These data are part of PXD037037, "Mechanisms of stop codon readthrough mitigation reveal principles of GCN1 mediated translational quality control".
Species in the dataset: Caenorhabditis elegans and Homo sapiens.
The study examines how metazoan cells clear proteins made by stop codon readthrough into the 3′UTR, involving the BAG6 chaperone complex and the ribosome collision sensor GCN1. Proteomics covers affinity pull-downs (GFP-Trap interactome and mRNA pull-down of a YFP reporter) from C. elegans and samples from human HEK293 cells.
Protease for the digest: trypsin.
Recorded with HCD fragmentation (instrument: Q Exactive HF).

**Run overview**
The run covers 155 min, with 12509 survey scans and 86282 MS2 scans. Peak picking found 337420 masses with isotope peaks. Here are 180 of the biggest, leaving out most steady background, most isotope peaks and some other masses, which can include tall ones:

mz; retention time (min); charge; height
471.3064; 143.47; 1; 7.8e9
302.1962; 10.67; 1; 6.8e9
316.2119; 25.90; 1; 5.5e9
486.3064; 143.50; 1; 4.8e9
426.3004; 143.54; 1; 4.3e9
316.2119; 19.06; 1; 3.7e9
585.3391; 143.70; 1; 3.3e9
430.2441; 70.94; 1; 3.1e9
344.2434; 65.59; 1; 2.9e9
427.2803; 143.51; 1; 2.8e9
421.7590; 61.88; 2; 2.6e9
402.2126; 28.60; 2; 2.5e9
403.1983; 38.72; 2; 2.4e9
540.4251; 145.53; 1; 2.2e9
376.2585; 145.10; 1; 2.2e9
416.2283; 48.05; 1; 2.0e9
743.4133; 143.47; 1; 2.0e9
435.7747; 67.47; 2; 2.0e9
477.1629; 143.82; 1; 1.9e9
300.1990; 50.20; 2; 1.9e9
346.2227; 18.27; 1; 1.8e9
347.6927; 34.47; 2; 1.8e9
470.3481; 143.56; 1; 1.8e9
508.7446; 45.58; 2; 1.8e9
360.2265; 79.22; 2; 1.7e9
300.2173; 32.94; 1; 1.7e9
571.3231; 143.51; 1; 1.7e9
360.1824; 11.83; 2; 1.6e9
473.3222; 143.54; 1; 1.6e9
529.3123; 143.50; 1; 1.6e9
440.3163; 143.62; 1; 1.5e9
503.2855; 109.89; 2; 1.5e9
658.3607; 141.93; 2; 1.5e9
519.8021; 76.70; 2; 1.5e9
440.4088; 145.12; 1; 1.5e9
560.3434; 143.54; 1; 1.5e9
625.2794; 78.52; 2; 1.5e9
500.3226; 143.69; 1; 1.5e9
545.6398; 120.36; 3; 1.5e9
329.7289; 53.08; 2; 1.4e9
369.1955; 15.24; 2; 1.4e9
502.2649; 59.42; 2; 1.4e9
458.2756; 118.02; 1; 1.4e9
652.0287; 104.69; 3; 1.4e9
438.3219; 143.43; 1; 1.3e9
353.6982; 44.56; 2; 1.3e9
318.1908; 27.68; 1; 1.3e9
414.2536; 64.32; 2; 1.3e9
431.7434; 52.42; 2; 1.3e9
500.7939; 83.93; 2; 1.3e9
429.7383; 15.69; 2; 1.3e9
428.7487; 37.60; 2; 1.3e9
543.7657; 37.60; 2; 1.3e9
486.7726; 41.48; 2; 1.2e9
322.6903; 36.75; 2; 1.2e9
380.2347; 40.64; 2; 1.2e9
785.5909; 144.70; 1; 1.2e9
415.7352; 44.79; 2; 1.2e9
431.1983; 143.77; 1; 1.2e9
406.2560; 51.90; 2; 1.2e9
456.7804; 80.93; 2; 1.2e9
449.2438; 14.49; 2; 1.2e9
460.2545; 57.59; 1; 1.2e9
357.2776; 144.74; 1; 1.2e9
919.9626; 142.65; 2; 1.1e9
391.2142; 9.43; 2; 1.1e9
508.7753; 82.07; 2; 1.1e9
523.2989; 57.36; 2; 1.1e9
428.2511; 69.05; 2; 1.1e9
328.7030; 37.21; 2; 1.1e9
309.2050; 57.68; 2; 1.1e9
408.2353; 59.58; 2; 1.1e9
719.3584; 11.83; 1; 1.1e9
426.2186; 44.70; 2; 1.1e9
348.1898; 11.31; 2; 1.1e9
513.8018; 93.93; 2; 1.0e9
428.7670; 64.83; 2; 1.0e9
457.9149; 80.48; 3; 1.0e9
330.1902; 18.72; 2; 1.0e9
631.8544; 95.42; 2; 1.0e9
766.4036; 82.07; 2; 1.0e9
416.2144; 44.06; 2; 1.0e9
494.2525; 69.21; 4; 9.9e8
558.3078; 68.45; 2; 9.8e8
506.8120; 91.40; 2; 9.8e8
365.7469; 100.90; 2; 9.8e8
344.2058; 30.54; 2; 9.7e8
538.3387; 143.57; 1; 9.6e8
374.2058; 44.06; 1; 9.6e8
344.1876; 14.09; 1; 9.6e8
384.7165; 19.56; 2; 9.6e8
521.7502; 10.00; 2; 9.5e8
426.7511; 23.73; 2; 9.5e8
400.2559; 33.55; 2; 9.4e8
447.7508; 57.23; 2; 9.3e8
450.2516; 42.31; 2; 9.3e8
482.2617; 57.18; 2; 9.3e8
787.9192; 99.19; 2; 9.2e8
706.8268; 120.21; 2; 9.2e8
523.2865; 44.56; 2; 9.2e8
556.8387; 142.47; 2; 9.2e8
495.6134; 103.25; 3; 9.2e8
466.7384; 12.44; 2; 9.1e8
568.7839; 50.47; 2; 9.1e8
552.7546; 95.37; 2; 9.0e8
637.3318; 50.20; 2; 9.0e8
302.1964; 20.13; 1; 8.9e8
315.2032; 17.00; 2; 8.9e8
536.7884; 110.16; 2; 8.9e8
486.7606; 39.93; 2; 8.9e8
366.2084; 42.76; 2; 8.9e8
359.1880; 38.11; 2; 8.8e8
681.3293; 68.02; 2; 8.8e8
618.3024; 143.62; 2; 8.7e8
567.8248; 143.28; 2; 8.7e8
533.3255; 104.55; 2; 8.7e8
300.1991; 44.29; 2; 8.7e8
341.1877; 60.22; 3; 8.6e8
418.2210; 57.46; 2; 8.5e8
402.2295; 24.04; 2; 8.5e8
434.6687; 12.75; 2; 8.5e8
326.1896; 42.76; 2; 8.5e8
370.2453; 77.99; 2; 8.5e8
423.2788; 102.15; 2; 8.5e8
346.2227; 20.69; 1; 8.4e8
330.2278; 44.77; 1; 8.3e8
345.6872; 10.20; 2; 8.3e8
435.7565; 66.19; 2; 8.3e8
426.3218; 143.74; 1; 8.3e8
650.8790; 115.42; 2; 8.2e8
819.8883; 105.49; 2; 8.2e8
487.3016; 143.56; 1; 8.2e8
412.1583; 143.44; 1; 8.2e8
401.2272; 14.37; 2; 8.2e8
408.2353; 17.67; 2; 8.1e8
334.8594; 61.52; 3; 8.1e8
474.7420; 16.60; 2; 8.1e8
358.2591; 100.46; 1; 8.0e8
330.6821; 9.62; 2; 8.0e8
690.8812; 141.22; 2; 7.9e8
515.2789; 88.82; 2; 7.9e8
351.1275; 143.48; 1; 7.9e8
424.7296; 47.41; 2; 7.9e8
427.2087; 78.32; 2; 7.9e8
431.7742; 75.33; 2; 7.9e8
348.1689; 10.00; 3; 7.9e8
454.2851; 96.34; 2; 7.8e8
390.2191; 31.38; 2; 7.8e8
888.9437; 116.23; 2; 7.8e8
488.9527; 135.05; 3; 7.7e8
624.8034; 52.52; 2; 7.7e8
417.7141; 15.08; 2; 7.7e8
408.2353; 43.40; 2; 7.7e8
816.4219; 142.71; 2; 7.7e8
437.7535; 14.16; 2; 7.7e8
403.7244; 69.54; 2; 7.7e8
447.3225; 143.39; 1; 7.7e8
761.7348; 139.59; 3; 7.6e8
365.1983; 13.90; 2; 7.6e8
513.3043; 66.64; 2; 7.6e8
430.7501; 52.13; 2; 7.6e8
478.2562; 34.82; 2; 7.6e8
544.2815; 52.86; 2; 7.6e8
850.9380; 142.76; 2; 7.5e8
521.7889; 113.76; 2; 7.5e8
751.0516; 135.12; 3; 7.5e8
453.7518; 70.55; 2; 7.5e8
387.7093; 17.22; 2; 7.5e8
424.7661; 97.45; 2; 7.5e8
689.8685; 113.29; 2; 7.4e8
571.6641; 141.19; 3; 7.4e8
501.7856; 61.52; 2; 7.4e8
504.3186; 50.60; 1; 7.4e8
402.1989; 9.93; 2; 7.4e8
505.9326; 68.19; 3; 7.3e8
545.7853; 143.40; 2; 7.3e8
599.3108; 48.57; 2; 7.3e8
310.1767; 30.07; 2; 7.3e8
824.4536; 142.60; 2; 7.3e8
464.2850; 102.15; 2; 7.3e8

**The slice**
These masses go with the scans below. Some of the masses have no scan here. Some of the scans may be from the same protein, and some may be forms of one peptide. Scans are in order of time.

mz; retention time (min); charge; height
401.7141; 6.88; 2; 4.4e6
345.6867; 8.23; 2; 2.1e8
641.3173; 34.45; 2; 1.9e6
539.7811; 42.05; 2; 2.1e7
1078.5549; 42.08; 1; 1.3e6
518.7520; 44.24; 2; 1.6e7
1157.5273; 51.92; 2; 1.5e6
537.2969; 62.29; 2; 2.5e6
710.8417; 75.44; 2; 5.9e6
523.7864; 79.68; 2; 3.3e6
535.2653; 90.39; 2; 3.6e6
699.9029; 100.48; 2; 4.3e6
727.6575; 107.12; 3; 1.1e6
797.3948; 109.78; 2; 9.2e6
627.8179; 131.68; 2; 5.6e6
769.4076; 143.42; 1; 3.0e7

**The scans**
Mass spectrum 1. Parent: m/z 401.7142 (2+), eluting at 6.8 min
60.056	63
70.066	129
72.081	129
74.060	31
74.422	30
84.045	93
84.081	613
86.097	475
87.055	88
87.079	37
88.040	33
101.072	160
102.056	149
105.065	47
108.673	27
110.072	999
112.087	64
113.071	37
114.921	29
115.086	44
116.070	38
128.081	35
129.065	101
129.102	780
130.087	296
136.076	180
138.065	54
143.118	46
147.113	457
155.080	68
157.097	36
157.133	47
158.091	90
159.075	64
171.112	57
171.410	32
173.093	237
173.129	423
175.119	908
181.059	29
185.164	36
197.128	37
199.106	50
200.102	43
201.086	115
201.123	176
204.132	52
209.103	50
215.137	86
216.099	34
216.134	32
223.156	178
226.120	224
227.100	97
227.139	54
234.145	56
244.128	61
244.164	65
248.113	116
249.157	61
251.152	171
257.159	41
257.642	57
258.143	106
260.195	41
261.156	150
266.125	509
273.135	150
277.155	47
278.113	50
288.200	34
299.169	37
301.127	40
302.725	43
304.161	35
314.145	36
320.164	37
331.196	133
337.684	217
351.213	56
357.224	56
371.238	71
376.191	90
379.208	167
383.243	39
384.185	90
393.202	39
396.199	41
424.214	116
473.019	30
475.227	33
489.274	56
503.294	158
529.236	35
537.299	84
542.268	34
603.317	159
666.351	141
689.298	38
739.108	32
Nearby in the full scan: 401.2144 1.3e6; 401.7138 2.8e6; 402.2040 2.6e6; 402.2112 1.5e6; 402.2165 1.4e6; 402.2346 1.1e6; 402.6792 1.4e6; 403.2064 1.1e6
Candidates, best first:
1. GAHIYNK: very strong
What each peak is: 147.113 y1, 261.156 y2, 424.214 y3, 537.299 y4, 337.684 y5++, 129.065 b2, 266.125 b3, 379.208 b4, 542.268 b5, 129.102 y1-H2O, 130.087 y1-NH3, 244.128 y2-NH3, 248.113 b3-H2O, 101.072 a2, 351.213 a4, 393.202 parent-NH3++, 84.081 immonium K-NH3, 86.097 immonium L/I, 87.055 immonium N, 110.072 immonium H, 136.076 immonium Y

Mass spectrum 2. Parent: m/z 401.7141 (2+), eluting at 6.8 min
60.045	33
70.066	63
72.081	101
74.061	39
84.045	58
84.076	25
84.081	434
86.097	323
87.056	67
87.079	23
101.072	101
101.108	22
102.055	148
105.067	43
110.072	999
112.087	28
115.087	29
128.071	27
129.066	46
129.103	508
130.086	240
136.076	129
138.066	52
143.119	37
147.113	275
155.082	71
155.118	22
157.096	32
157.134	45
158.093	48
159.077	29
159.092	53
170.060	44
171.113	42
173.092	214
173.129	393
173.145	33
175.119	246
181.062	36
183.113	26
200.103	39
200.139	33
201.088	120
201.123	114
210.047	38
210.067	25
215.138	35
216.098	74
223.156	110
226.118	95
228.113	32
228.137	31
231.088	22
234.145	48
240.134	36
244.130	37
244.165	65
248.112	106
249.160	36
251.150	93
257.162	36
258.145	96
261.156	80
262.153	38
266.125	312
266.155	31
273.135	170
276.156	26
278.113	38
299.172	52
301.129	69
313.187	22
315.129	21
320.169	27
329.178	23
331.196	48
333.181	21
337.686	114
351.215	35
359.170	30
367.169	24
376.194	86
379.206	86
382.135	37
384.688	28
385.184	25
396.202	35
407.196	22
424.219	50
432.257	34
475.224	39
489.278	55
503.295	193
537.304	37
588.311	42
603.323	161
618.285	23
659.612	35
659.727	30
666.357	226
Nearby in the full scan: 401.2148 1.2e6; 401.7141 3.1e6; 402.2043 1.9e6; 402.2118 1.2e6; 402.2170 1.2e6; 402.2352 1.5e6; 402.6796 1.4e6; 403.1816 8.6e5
The same precursor as scan 1 and at about the same time. Shared peaks include that scan's b2, b3, b4, y1, y2, y3, y4 and y5++.
Candidates, best first:
1. GAHIYNK: strong
What each peak is: 147.113 y1, 261.156 y2, 424.219 y3, 537.304 y4, 337.686 y5++, 129.066 b2, 266.125 b3, 379.206 b4, 129.103 y1-H2O, 130.086 y1-NH3, 244.130 y2-NH3, 407.196 y3-NH3, 248.112 b3-H2O, 101.072 a2, 351.215 a4, 84.081 immonium K-NH3, 86.097 immonium L/I, 87.056 immonium N, 101.108 immonium K, 110.072 immonium H, 136.076 immonium Y

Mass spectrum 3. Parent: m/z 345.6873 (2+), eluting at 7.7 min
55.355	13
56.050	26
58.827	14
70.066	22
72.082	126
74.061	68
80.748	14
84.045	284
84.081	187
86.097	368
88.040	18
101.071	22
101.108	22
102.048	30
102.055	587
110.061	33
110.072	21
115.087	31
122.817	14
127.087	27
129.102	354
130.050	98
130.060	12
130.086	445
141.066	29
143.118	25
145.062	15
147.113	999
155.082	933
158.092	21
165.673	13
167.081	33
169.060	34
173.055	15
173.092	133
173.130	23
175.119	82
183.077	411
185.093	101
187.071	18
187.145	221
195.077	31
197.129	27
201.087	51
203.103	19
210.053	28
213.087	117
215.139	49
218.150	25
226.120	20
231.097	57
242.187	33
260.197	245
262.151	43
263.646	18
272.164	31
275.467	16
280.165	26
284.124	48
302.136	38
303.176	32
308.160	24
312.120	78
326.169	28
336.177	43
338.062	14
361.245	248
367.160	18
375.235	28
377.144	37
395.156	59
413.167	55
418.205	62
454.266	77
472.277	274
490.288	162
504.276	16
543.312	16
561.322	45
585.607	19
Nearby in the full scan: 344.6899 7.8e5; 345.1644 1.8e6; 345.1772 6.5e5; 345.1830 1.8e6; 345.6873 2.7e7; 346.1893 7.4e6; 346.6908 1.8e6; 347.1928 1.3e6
Candidates, best first: no confident match

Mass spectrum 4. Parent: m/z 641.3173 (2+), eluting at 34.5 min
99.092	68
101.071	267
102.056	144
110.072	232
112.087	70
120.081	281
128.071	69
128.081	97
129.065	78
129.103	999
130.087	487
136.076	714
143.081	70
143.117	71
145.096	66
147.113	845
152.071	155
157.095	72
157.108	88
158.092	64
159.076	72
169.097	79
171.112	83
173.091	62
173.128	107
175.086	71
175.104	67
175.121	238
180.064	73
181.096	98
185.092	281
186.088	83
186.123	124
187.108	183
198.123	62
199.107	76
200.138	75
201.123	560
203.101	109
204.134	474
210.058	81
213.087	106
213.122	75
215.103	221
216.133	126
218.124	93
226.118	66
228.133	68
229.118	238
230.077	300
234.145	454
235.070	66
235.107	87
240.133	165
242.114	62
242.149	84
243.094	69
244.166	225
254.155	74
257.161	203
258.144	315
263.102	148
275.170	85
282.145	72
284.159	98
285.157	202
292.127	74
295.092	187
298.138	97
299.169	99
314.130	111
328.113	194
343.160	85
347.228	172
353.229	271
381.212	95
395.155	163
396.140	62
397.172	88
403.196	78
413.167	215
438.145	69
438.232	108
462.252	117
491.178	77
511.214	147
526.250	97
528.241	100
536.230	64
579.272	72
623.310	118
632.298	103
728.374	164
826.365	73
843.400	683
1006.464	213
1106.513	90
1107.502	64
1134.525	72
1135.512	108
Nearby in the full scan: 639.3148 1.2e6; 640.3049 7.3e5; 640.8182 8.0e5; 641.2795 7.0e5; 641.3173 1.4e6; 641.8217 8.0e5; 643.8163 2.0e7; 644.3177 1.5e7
Candidates, best first:
1. RPVPYDDYQK with an M+1 precursor: very strong
What each peak is: 147.113 y1, 275.170 y2, 438.232 y3, 353.229 b3, 728.374 b6, 843.400 b7, 1006.464 b8, 1134.525 b9, 129.103 y1-H2O, 130.087 y1-NH3, 257.161 y2-H2O, 258.144 y2-NH3, 536.230 y4-NH3, 1106.513 y9-H2O, 1107.502 y9-NH3, 826.365 b7-NH3, 632.298 parent-NH3++, 491.178 int(PYDD), 101.071 immonium Q, 112.087 immonium R-NH3, 136.076 immonium Y

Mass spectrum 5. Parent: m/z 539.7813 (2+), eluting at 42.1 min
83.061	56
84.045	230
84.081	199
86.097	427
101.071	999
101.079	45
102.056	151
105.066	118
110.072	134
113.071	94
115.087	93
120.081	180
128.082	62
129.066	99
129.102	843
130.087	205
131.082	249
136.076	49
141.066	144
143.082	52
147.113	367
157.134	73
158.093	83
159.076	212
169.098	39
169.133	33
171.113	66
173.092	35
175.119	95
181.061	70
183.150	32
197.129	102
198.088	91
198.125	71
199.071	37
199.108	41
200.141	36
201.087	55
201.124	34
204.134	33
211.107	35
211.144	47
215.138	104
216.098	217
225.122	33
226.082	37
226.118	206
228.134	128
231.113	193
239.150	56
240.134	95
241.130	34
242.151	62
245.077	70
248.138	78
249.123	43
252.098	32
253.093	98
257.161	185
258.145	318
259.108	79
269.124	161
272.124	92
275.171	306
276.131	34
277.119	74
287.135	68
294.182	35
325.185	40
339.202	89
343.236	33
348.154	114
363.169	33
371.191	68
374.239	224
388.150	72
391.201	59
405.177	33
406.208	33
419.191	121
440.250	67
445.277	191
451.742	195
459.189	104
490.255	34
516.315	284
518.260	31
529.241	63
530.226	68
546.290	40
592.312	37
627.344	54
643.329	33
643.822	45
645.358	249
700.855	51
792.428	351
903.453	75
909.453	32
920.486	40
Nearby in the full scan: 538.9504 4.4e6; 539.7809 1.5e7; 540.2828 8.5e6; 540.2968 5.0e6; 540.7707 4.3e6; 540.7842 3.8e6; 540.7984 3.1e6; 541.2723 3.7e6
Candidates, best first:
1. ASQFEAAVQK: very strong
What each peak is: 147.113 y1, 275.171 y2, 374.239 y3, 445.277 y4, 516.315 y5, 645.358 y6, 792.428 y7, 920.486 y8, 159.076 b2, 287.135 b3, 129.102 y1-H2O, 130.087 y1-NH3, 257.161 y2-H2O, 258.145 y2-NH3, 627.344 y6-H2O, 903.453 y8-NH3, 451.742 y8-H2O++, 141.066 b2-H2O, 269.124 b3-H2O, 131.082 a2, 242.151 int(AAV), 272.124 int(EAA), 348.154 int(FEA), 363.169 int(SQF), 371.191 int(EAAV), 405.177 int(QFE), 419.191 int(FEAA), 84.045 immonium E-H2O, 84.081 immonium K-NH3, 101.071 immonium Q, 102.056 immonium E, 120.081 immonium F

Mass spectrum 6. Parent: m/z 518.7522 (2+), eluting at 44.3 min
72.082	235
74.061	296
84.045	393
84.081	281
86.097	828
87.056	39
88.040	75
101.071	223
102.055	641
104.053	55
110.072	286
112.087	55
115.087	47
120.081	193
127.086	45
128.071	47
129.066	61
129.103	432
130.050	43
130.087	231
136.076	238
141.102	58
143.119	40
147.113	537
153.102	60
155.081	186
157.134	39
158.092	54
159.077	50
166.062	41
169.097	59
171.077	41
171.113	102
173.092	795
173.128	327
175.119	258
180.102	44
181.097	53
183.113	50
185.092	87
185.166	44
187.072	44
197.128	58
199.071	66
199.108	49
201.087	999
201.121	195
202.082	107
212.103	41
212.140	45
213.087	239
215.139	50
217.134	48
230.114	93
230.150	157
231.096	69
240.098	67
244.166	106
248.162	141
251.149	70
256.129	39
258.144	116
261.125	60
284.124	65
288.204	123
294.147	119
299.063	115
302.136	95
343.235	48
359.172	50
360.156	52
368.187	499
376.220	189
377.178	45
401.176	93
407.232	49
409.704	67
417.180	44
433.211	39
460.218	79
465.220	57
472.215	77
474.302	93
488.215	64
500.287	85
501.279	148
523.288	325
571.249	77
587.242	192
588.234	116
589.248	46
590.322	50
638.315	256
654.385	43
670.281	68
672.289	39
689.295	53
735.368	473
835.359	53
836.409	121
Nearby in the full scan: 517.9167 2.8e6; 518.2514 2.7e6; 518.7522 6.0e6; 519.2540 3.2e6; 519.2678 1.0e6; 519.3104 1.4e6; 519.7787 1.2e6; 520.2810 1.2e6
Candidates, best first:
1. AETPDFGATK: very strong
What each peak is: 147.113 y1, 248.162 y2, 376.220 y4, 523.288 y5, 638.315 y6, 735.368 y7, 368.187 y7++, 836.409 y8, 201.087 b2, 302.136 b3, 129.103 y1-H2O, 130.087 y1-NH3, 230.150 y2-H2O, 409.704 y8-H2O++, 284.124 b3-H2O, 173.092 a2, 212.103 int(GAT-H2O), 230.114 int(GAT), 360.156 int(PDF), 417.180 int(PDFG), 488.215 int(PDFGA), 74.061 immonium T, 84.045 immonium E-H2O, 84.081 immonium K-NH3, 88.040 immonium D, 102.055 immonium E, 120.081 immonium F

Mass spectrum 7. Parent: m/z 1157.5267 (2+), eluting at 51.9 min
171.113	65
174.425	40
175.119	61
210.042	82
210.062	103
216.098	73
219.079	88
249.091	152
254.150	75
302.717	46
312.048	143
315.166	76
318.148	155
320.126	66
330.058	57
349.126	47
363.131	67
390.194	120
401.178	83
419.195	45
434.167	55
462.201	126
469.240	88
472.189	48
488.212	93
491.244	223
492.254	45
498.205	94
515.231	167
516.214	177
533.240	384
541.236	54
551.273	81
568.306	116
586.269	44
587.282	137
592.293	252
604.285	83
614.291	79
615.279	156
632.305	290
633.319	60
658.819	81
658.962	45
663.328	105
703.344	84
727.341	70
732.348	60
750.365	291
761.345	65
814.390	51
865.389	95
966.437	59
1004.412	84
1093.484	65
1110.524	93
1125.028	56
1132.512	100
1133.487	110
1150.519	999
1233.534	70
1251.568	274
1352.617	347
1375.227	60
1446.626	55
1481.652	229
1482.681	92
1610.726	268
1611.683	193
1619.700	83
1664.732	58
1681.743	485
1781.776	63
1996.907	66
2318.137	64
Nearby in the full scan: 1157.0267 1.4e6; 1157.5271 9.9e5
Candidates, best first:
1. VAM[+15.9949]TNVAEETTPSTDSATTNEK with an M+1 precursor: very strong
What each peak is: 390.194 y3, 491.244 y4, 592.293 y5, 663.328 y6, 750.365 y7, 865.389 y8, 966.437 y9, 1150.519 y11, 1251.568 y12, 1352.617 y13, 1481.652 y14, 1681.743 y16, 171.113 b2, 318.148 b3, 419.195 b4, 533.240 b5, 632.305 b6, 703.344 b7, 732.348 y7-H2O, 1132.512 y11-H2O, 1133.487 y11-NH3, 254.150 b3-CH4SO, 469.240 b5-CH4SO, 515.231 b5-H2O, 516.214 b5-NH3, 568.306 b6-CH4SO, 614.291 b6-H2O, 615.279 b6-NH3, 1125.028 parent-CH4SO++, 216.098 int(TN), 219.079 int(AM[+15.9949]), 249.091 int(M[+15.9949]T), 315.166 int(TNV), 320.126 int(AM[+15.9949]T), 363.131 int(M[+15.9949]TN), 434.167 int(AM[+15.9949]TN), 462.201 int(M[+15.9949]TNV)

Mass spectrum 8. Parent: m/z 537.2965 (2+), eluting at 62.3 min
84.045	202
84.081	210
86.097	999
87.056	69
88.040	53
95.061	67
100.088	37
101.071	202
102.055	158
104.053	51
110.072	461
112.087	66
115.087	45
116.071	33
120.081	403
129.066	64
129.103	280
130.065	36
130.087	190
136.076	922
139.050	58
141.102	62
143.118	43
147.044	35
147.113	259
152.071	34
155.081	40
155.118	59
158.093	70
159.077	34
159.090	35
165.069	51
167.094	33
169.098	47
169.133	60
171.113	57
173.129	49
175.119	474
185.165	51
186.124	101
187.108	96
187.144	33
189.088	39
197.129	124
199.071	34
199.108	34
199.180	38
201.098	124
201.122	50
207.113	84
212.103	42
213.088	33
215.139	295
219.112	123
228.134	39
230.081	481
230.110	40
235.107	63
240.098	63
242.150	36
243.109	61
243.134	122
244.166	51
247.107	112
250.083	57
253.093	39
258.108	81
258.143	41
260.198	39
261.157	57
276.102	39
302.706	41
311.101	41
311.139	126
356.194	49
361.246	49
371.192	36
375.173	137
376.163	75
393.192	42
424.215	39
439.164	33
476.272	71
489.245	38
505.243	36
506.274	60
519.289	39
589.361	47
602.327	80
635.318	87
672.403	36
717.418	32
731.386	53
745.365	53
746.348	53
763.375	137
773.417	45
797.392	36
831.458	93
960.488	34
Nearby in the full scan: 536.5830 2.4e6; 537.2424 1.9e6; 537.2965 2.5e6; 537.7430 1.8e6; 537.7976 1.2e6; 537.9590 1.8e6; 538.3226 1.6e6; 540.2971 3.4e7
Candidates, best first:
1. LENQLDTLK: very strong
What each peak is: 147.113 y1, 260.198 y2, 361.246 y3, 476.272 y4, 589.361 y5, 717.418 y6, 831.458 y7, 243.134 b2, 129.103 y1-H2O, 130.087 y1-NH3, 215.139 a2, 356.194 int(NQL), 84.045 immonium E-H2O, 84.081 immonium K-NH3, 86.097 immonium L/I, 87.056 immonium N, 88.040 immonium D, 101.071 immonium Q, 102.055 immonium E

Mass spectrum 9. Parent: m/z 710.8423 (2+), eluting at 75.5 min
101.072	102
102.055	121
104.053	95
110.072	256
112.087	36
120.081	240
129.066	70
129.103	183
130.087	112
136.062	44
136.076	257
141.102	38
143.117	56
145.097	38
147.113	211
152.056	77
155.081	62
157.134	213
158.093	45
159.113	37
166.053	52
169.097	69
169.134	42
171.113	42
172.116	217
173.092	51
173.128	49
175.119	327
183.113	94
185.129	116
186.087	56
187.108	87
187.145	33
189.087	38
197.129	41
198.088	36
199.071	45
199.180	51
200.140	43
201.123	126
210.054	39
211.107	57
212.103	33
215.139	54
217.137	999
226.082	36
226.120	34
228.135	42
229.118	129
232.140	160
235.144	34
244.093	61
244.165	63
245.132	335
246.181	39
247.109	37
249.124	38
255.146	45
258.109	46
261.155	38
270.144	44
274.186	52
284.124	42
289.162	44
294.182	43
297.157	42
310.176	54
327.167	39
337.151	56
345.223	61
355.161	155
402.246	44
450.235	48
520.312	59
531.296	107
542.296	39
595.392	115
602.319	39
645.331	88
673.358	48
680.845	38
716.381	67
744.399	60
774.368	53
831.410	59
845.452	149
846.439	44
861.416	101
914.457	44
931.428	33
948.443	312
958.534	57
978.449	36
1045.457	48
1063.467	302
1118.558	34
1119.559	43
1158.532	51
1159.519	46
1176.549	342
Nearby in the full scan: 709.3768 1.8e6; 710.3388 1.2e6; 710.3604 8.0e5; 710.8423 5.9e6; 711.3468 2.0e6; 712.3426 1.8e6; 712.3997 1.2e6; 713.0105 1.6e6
Candidates, best first:
1. MILDSSENEINR: very strong
What each peak is: 175.119 y1, 289.162 y2, 402.246 y3, 645.331 y5, 774.368 y6, 948.443 y8, 1063.467 y9, 1176.549 y10, 245.132 b2, 158.093 y1-NH3, 1045.457 y9-H2O, 1158.532 y10-H2O, 1159.519 y10-NH3, 217.137 a2, 102.055 immonium E, 104.053 immonium M, 112.087 immonium R-NH3

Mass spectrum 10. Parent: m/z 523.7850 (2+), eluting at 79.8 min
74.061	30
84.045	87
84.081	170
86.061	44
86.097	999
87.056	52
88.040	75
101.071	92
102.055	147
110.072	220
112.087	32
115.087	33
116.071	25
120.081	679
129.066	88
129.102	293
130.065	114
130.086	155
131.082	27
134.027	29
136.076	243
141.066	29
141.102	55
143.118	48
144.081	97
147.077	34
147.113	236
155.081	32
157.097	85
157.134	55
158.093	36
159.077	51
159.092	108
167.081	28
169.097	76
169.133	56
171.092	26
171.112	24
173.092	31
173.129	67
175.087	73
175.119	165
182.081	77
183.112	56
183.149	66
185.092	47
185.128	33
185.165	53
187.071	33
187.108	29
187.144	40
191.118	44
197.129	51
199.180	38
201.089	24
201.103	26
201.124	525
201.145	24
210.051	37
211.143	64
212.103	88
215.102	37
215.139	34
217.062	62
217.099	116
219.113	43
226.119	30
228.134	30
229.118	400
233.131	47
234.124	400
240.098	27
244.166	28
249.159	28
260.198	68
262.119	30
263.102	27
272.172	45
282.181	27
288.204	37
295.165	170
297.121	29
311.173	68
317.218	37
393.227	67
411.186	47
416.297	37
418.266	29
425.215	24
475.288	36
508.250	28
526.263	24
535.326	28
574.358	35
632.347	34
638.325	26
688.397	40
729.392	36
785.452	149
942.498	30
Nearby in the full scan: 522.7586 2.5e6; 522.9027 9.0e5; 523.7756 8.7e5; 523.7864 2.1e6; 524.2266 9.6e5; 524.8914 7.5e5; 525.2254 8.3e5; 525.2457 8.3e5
Candidates, best first:
1. NFPNVNTLK: very strong
What each peak is: 147.113 y1, 260.198 y2, 475.288 y4, 574.358 y5, 688.397 y6, 785.452 y7, 393.227 y7++, 262.119 b2, 129.102 y1-H2O, 130.086 y1-NH3, 87.056 a1, 234.124 a2, 311.173 int(PNV), 425.215 int(PNVN), 526.263 int(PNVNT), 74.061 immonium T, 84.081 immonium K-NH3, 86.097 immonium L/I, 120.081 immonium F

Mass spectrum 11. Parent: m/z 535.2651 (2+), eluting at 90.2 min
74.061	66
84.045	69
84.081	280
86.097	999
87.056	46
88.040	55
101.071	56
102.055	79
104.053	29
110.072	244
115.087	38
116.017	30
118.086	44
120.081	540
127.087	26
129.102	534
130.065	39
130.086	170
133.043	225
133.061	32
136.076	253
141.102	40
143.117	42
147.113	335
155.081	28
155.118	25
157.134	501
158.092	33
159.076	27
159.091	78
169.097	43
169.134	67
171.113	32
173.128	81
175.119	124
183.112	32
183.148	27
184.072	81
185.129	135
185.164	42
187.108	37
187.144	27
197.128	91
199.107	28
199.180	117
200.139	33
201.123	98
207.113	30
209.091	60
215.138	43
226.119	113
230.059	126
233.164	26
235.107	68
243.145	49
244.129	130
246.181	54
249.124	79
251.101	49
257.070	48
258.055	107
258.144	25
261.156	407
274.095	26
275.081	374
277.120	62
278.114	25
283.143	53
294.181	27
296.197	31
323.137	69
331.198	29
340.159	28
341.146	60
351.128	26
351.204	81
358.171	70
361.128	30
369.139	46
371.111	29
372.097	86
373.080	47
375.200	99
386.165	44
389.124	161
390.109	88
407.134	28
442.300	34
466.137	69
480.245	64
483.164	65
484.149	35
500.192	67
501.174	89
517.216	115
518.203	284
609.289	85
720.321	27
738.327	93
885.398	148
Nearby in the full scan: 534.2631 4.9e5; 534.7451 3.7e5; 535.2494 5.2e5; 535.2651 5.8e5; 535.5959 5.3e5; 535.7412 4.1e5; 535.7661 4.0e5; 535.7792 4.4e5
Candidates, best first:
1. ALFEEEGFK: very strong
What each peak is: 147.113 y1, 294.181 y2, 351.204 y3, 480.245 y4, 609.289 y5, 738.327 y6, 885.398 y7, 185.129 b2, 129.102 y1-H2O, 130.086 y1-NH3, 720.321 y6-H2O, 157.134 a2, 84.045 immonium E-H2O, 84.081 immonium K-NH3, 86.097 immonium L/I, 102.055 immonium E, 120.081 immonium F

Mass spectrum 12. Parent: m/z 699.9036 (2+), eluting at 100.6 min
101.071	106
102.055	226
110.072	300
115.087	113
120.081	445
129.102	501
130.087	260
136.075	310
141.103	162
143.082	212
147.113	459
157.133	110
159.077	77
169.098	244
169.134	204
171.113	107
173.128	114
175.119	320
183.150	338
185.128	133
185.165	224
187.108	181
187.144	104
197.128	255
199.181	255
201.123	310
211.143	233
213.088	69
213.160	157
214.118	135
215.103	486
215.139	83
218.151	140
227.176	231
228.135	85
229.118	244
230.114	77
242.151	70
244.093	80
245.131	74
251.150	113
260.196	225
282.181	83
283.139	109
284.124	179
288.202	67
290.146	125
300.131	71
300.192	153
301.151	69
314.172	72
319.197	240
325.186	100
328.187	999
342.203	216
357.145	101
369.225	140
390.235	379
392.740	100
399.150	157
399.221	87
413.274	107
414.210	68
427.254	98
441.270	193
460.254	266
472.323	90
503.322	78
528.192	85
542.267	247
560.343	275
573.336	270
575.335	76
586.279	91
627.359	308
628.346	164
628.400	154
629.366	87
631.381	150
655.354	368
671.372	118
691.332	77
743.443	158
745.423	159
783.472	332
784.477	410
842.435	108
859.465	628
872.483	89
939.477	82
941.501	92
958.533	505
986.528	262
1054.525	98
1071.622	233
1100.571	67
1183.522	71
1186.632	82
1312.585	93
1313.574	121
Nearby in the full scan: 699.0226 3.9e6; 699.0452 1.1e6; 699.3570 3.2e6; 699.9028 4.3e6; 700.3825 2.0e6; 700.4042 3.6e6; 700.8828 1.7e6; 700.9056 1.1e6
Candidates, best first:
1. VDILVNNAGIATAK: very strong
What each peak is: 147.113 y1, 218.151 y2, 319.197 y3, 390.235 y4, 503.322 y5, 560.343 y6, 631.381 y7, 745.423 y8, 859.465 y9, 958.533 y10, 1071.622 y11, 215.103 b2, 328.187 b3, 441.270 b4, 129.102 y1-H2O, 130.087 y1-NH3, 201.123 y2-NH3, 842.435 y9-NH3, 941.501 y10-NH3, 187.108 a2, 300.192 a3, 413.274 a4, 242.151 int(AGI), 300.131 int(NNA), 342.203 int(DIL)
Looks chimeric with: RGAEQIPADDEEPIIGIRD (3+, m/z 698.69): 290.146 y2, 414.210 b4, 460.254 y4, 542.267 b5, 573.336 y5, 655.354 b6, 783.472 y7

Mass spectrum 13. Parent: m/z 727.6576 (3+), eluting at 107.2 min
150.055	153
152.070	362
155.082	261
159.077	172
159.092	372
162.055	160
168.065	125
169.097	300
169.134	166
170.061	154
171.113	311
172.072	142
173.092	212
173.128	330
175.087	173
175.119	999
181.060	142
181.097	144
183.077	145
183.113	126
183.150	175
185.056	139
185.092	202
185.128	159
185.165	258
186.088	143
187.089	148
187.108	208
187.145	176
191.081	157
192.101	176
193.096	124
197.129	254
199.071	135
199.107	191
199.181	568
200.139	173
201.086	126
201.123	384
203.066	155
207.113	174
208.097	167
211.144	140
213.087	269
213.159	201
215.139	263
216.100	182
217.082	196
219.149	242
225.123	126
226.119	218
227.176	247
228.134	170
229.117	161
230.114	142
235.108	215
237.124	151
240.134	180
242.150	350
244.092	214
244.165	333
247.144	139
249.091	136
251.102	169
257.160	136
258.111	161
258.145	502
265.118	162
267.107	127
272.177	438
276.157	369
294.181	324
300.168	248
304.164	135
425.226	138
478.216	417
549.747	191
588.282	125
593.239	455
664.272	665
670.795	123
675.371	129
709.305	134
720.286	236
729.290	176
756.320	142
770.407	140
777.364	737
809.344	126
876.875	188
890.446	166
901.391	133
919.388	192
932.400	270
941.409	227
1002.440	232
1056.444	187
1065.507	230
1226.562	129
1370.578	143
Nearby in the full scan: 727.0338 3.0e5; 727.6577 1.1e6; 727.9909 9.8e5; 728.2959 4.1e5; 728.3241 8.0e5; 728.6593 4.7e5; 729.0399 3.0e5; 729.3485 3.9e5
Candidates, best first:
1. LWETSGHWQHYSEDMFK: strong
What each peak is: 294.181 y2, 425.226 y3, 756.320 y6, 919.388 y7, 1056.444 y8, 1370.578 y10, 876.875 y14++, 941.409 y15++, 300.168 b2, 901.391 y7-H2O, 932.400 y15-H2O++, 272.177 a2, 159.092 immonium W

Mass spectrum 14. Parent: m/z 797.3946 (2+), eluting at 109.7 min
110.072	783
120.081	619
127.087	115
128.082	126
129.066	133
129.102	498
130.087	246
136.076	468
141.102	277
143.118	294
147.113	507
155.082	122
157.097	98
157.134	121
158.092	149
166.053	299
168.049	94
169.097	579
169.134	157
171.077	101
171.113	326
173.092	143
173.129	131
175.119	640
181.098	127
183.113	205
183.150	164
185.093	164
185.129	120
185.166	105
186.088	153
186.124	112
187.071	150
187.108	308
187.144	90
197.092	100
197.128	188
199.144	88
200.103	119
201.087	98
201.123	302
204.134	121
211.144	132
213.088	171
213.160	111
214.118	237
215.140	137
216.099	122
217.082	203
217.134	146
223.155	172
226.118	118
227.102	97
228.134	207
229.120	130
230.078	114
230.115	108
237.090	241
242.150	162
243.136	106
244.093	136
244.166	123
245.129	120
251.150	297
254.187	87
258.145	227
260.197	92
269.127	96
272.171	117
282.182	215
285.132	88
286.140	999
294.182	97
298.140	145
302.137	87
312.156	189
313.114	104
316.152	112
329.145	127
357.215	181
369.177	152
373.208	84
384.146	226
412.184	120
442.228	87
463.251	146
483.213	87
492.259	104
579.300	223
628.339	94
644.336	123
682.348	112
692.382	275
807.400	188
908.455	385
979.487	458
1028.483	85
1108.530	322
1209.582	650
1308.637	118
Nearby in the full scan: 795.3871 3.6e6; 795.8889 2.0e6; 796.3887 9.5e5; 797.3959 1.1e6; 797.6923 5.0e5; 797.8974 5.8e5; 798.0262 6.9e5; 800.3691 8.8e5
Candidates, best first:
1. VADVTEATDISSMVR: very strong
What each peak is: 175.119 y1, 492.259 y4, 579.300 y5, 692.382 y6, 807.400 y7, 908.455 y8, 979.487 y9, 1108.530 y10, 1209.582 y11, 1308.637 y12, 171.113 b2, 286.140 b3, 158.092 y1-NH3, 143.118 a2, 258.145 a3, 298.140 int(DVT-H2O), 302.137 int(TEA), 316.152 int(DVT)

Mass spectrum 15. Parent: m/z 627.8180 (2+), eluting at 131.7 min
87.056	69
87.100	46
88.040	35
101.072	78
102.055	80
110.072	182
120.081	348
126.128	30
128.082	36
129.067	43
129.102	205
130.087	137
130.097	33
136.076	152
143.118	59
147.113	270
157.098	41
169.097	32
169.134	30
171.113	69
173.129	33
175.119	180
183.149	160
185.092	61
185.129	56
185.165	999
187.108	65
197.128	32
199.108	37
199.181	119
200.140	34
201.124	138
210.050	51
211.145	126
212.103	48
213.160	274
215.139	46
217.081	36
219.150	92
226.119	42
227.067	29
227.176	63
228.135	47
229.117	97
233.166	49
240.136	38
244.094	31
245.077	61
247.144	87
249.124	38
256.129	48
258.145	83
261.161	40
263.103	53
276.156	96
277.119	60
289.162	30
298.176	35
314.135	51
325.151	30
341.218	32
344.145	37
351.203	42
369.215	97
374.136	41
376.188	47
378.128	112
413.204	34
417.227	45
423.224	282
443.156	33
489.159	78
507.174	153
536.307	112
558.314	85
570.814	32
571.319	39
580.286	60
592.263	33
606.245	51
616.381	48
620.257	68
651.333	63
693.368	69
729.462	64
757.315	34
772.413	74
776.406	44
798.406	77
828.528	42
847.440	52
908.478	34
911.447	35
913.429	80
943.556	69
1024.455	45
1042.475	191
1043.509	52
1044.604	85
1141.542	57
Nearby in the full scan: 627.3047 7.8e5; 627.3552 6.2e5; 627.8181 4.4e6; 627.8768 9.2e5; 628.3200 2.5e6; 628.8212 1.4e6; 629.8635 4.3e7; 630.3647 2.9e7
Candidates, best first:
1. IVEDFDIFEK: very strong
What each peak is: 147.113 y1, 276.156 y2, 423.224 y3, 536.307 y4, 651.333 y5, 798.406 y6, 913.429 y7, 1042.475 y8, 1141.542 y9, 213.160 b2, 129.102 y1-H2O, 130.087 y1-NH3, 258.145 y2-H2O, 1024.455 y8-H2O, 185.165 a2, 344.145 int(VED), 376.188 int(FDI), 378.128 int(DFD), 507.174 int(EDFD), 88.040 immonium D, 102.055 immonium E, 120.081 immonium F

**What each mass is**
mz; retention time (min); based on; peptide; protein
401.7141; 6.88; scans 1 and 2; GAHIYNK; tars-1
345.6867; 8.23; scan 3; unlabelled; -
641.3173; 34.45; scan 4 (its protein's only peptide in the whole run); RPVPYDDYQK with an M+1 precursor; cebp-1 (rests on one peptide)
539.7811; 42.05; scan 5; ASQFEAAVQK; sgt-1
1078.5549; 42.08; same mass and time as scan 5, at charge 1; ASQFEAAVQK; sgt-1
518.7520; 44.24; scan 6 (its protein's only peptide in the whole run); AETPDFGATK; cebp-1 (rests on one peptide)
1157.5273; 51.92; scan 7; VAM[+15.9949]TNVAEETTPSTDSATTNEK with an M+1 precursor; nasp-2
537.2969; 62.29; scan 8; LENQLDTLK; PHD-type domain-containing protein (O45075)
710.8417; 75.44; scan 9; MILDSSENEINR; dhs-4
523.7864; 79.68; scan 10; NFPNVNTLK; ugt-57
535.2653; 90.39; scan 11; ALFEEEGFK; PHD-type domain-containing protein (O45075)
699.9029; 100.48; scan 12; VDILVNNAGIATAK; dhs-4
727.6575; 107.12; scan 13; LWETSGHWQHYSEDMFK; tars-1
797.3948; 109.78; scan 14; VADVTEATDISSMVR; nasp-2
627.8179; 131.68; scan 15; IVEDFDIFEK; ergi-2
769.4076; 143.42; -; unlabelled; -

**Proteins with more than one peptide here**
- Scans 1, 2 and 13: 2 peptides of Threonine--tRNA ligase, cytoplasmic (tars-1, P52709). These scans cover residues 348-354 and 381-397 of its 725 residues.
- Scans 4 and 6: 2 peptides of CCAAT/enhancer-binding protein homolog 1 (cebp-1, Q18909). These scans cover residues 153-162 and 169-178 of its 319 residues.
- Scans 7 and 14: 2 peptides of Tetratricopeptide SHNi-TPR domain-containing protein (nasp-2, O17687). These scans cover residues 30-51 and 522-536 of its 582 residues.
- Scans 8 and 11: 2 peptides of PHD-type domain-containing protein (CELE_F53H1.4, O45075). These scans cover residues 719-727 and 1078-1086 of its 1275 residues.
- Scans 9 and 12: 2 peptides of Short-chain dehydrogenase/reductase 3 (dhs-4, O18030). These scans cover residues 118-143 of its 305 residues.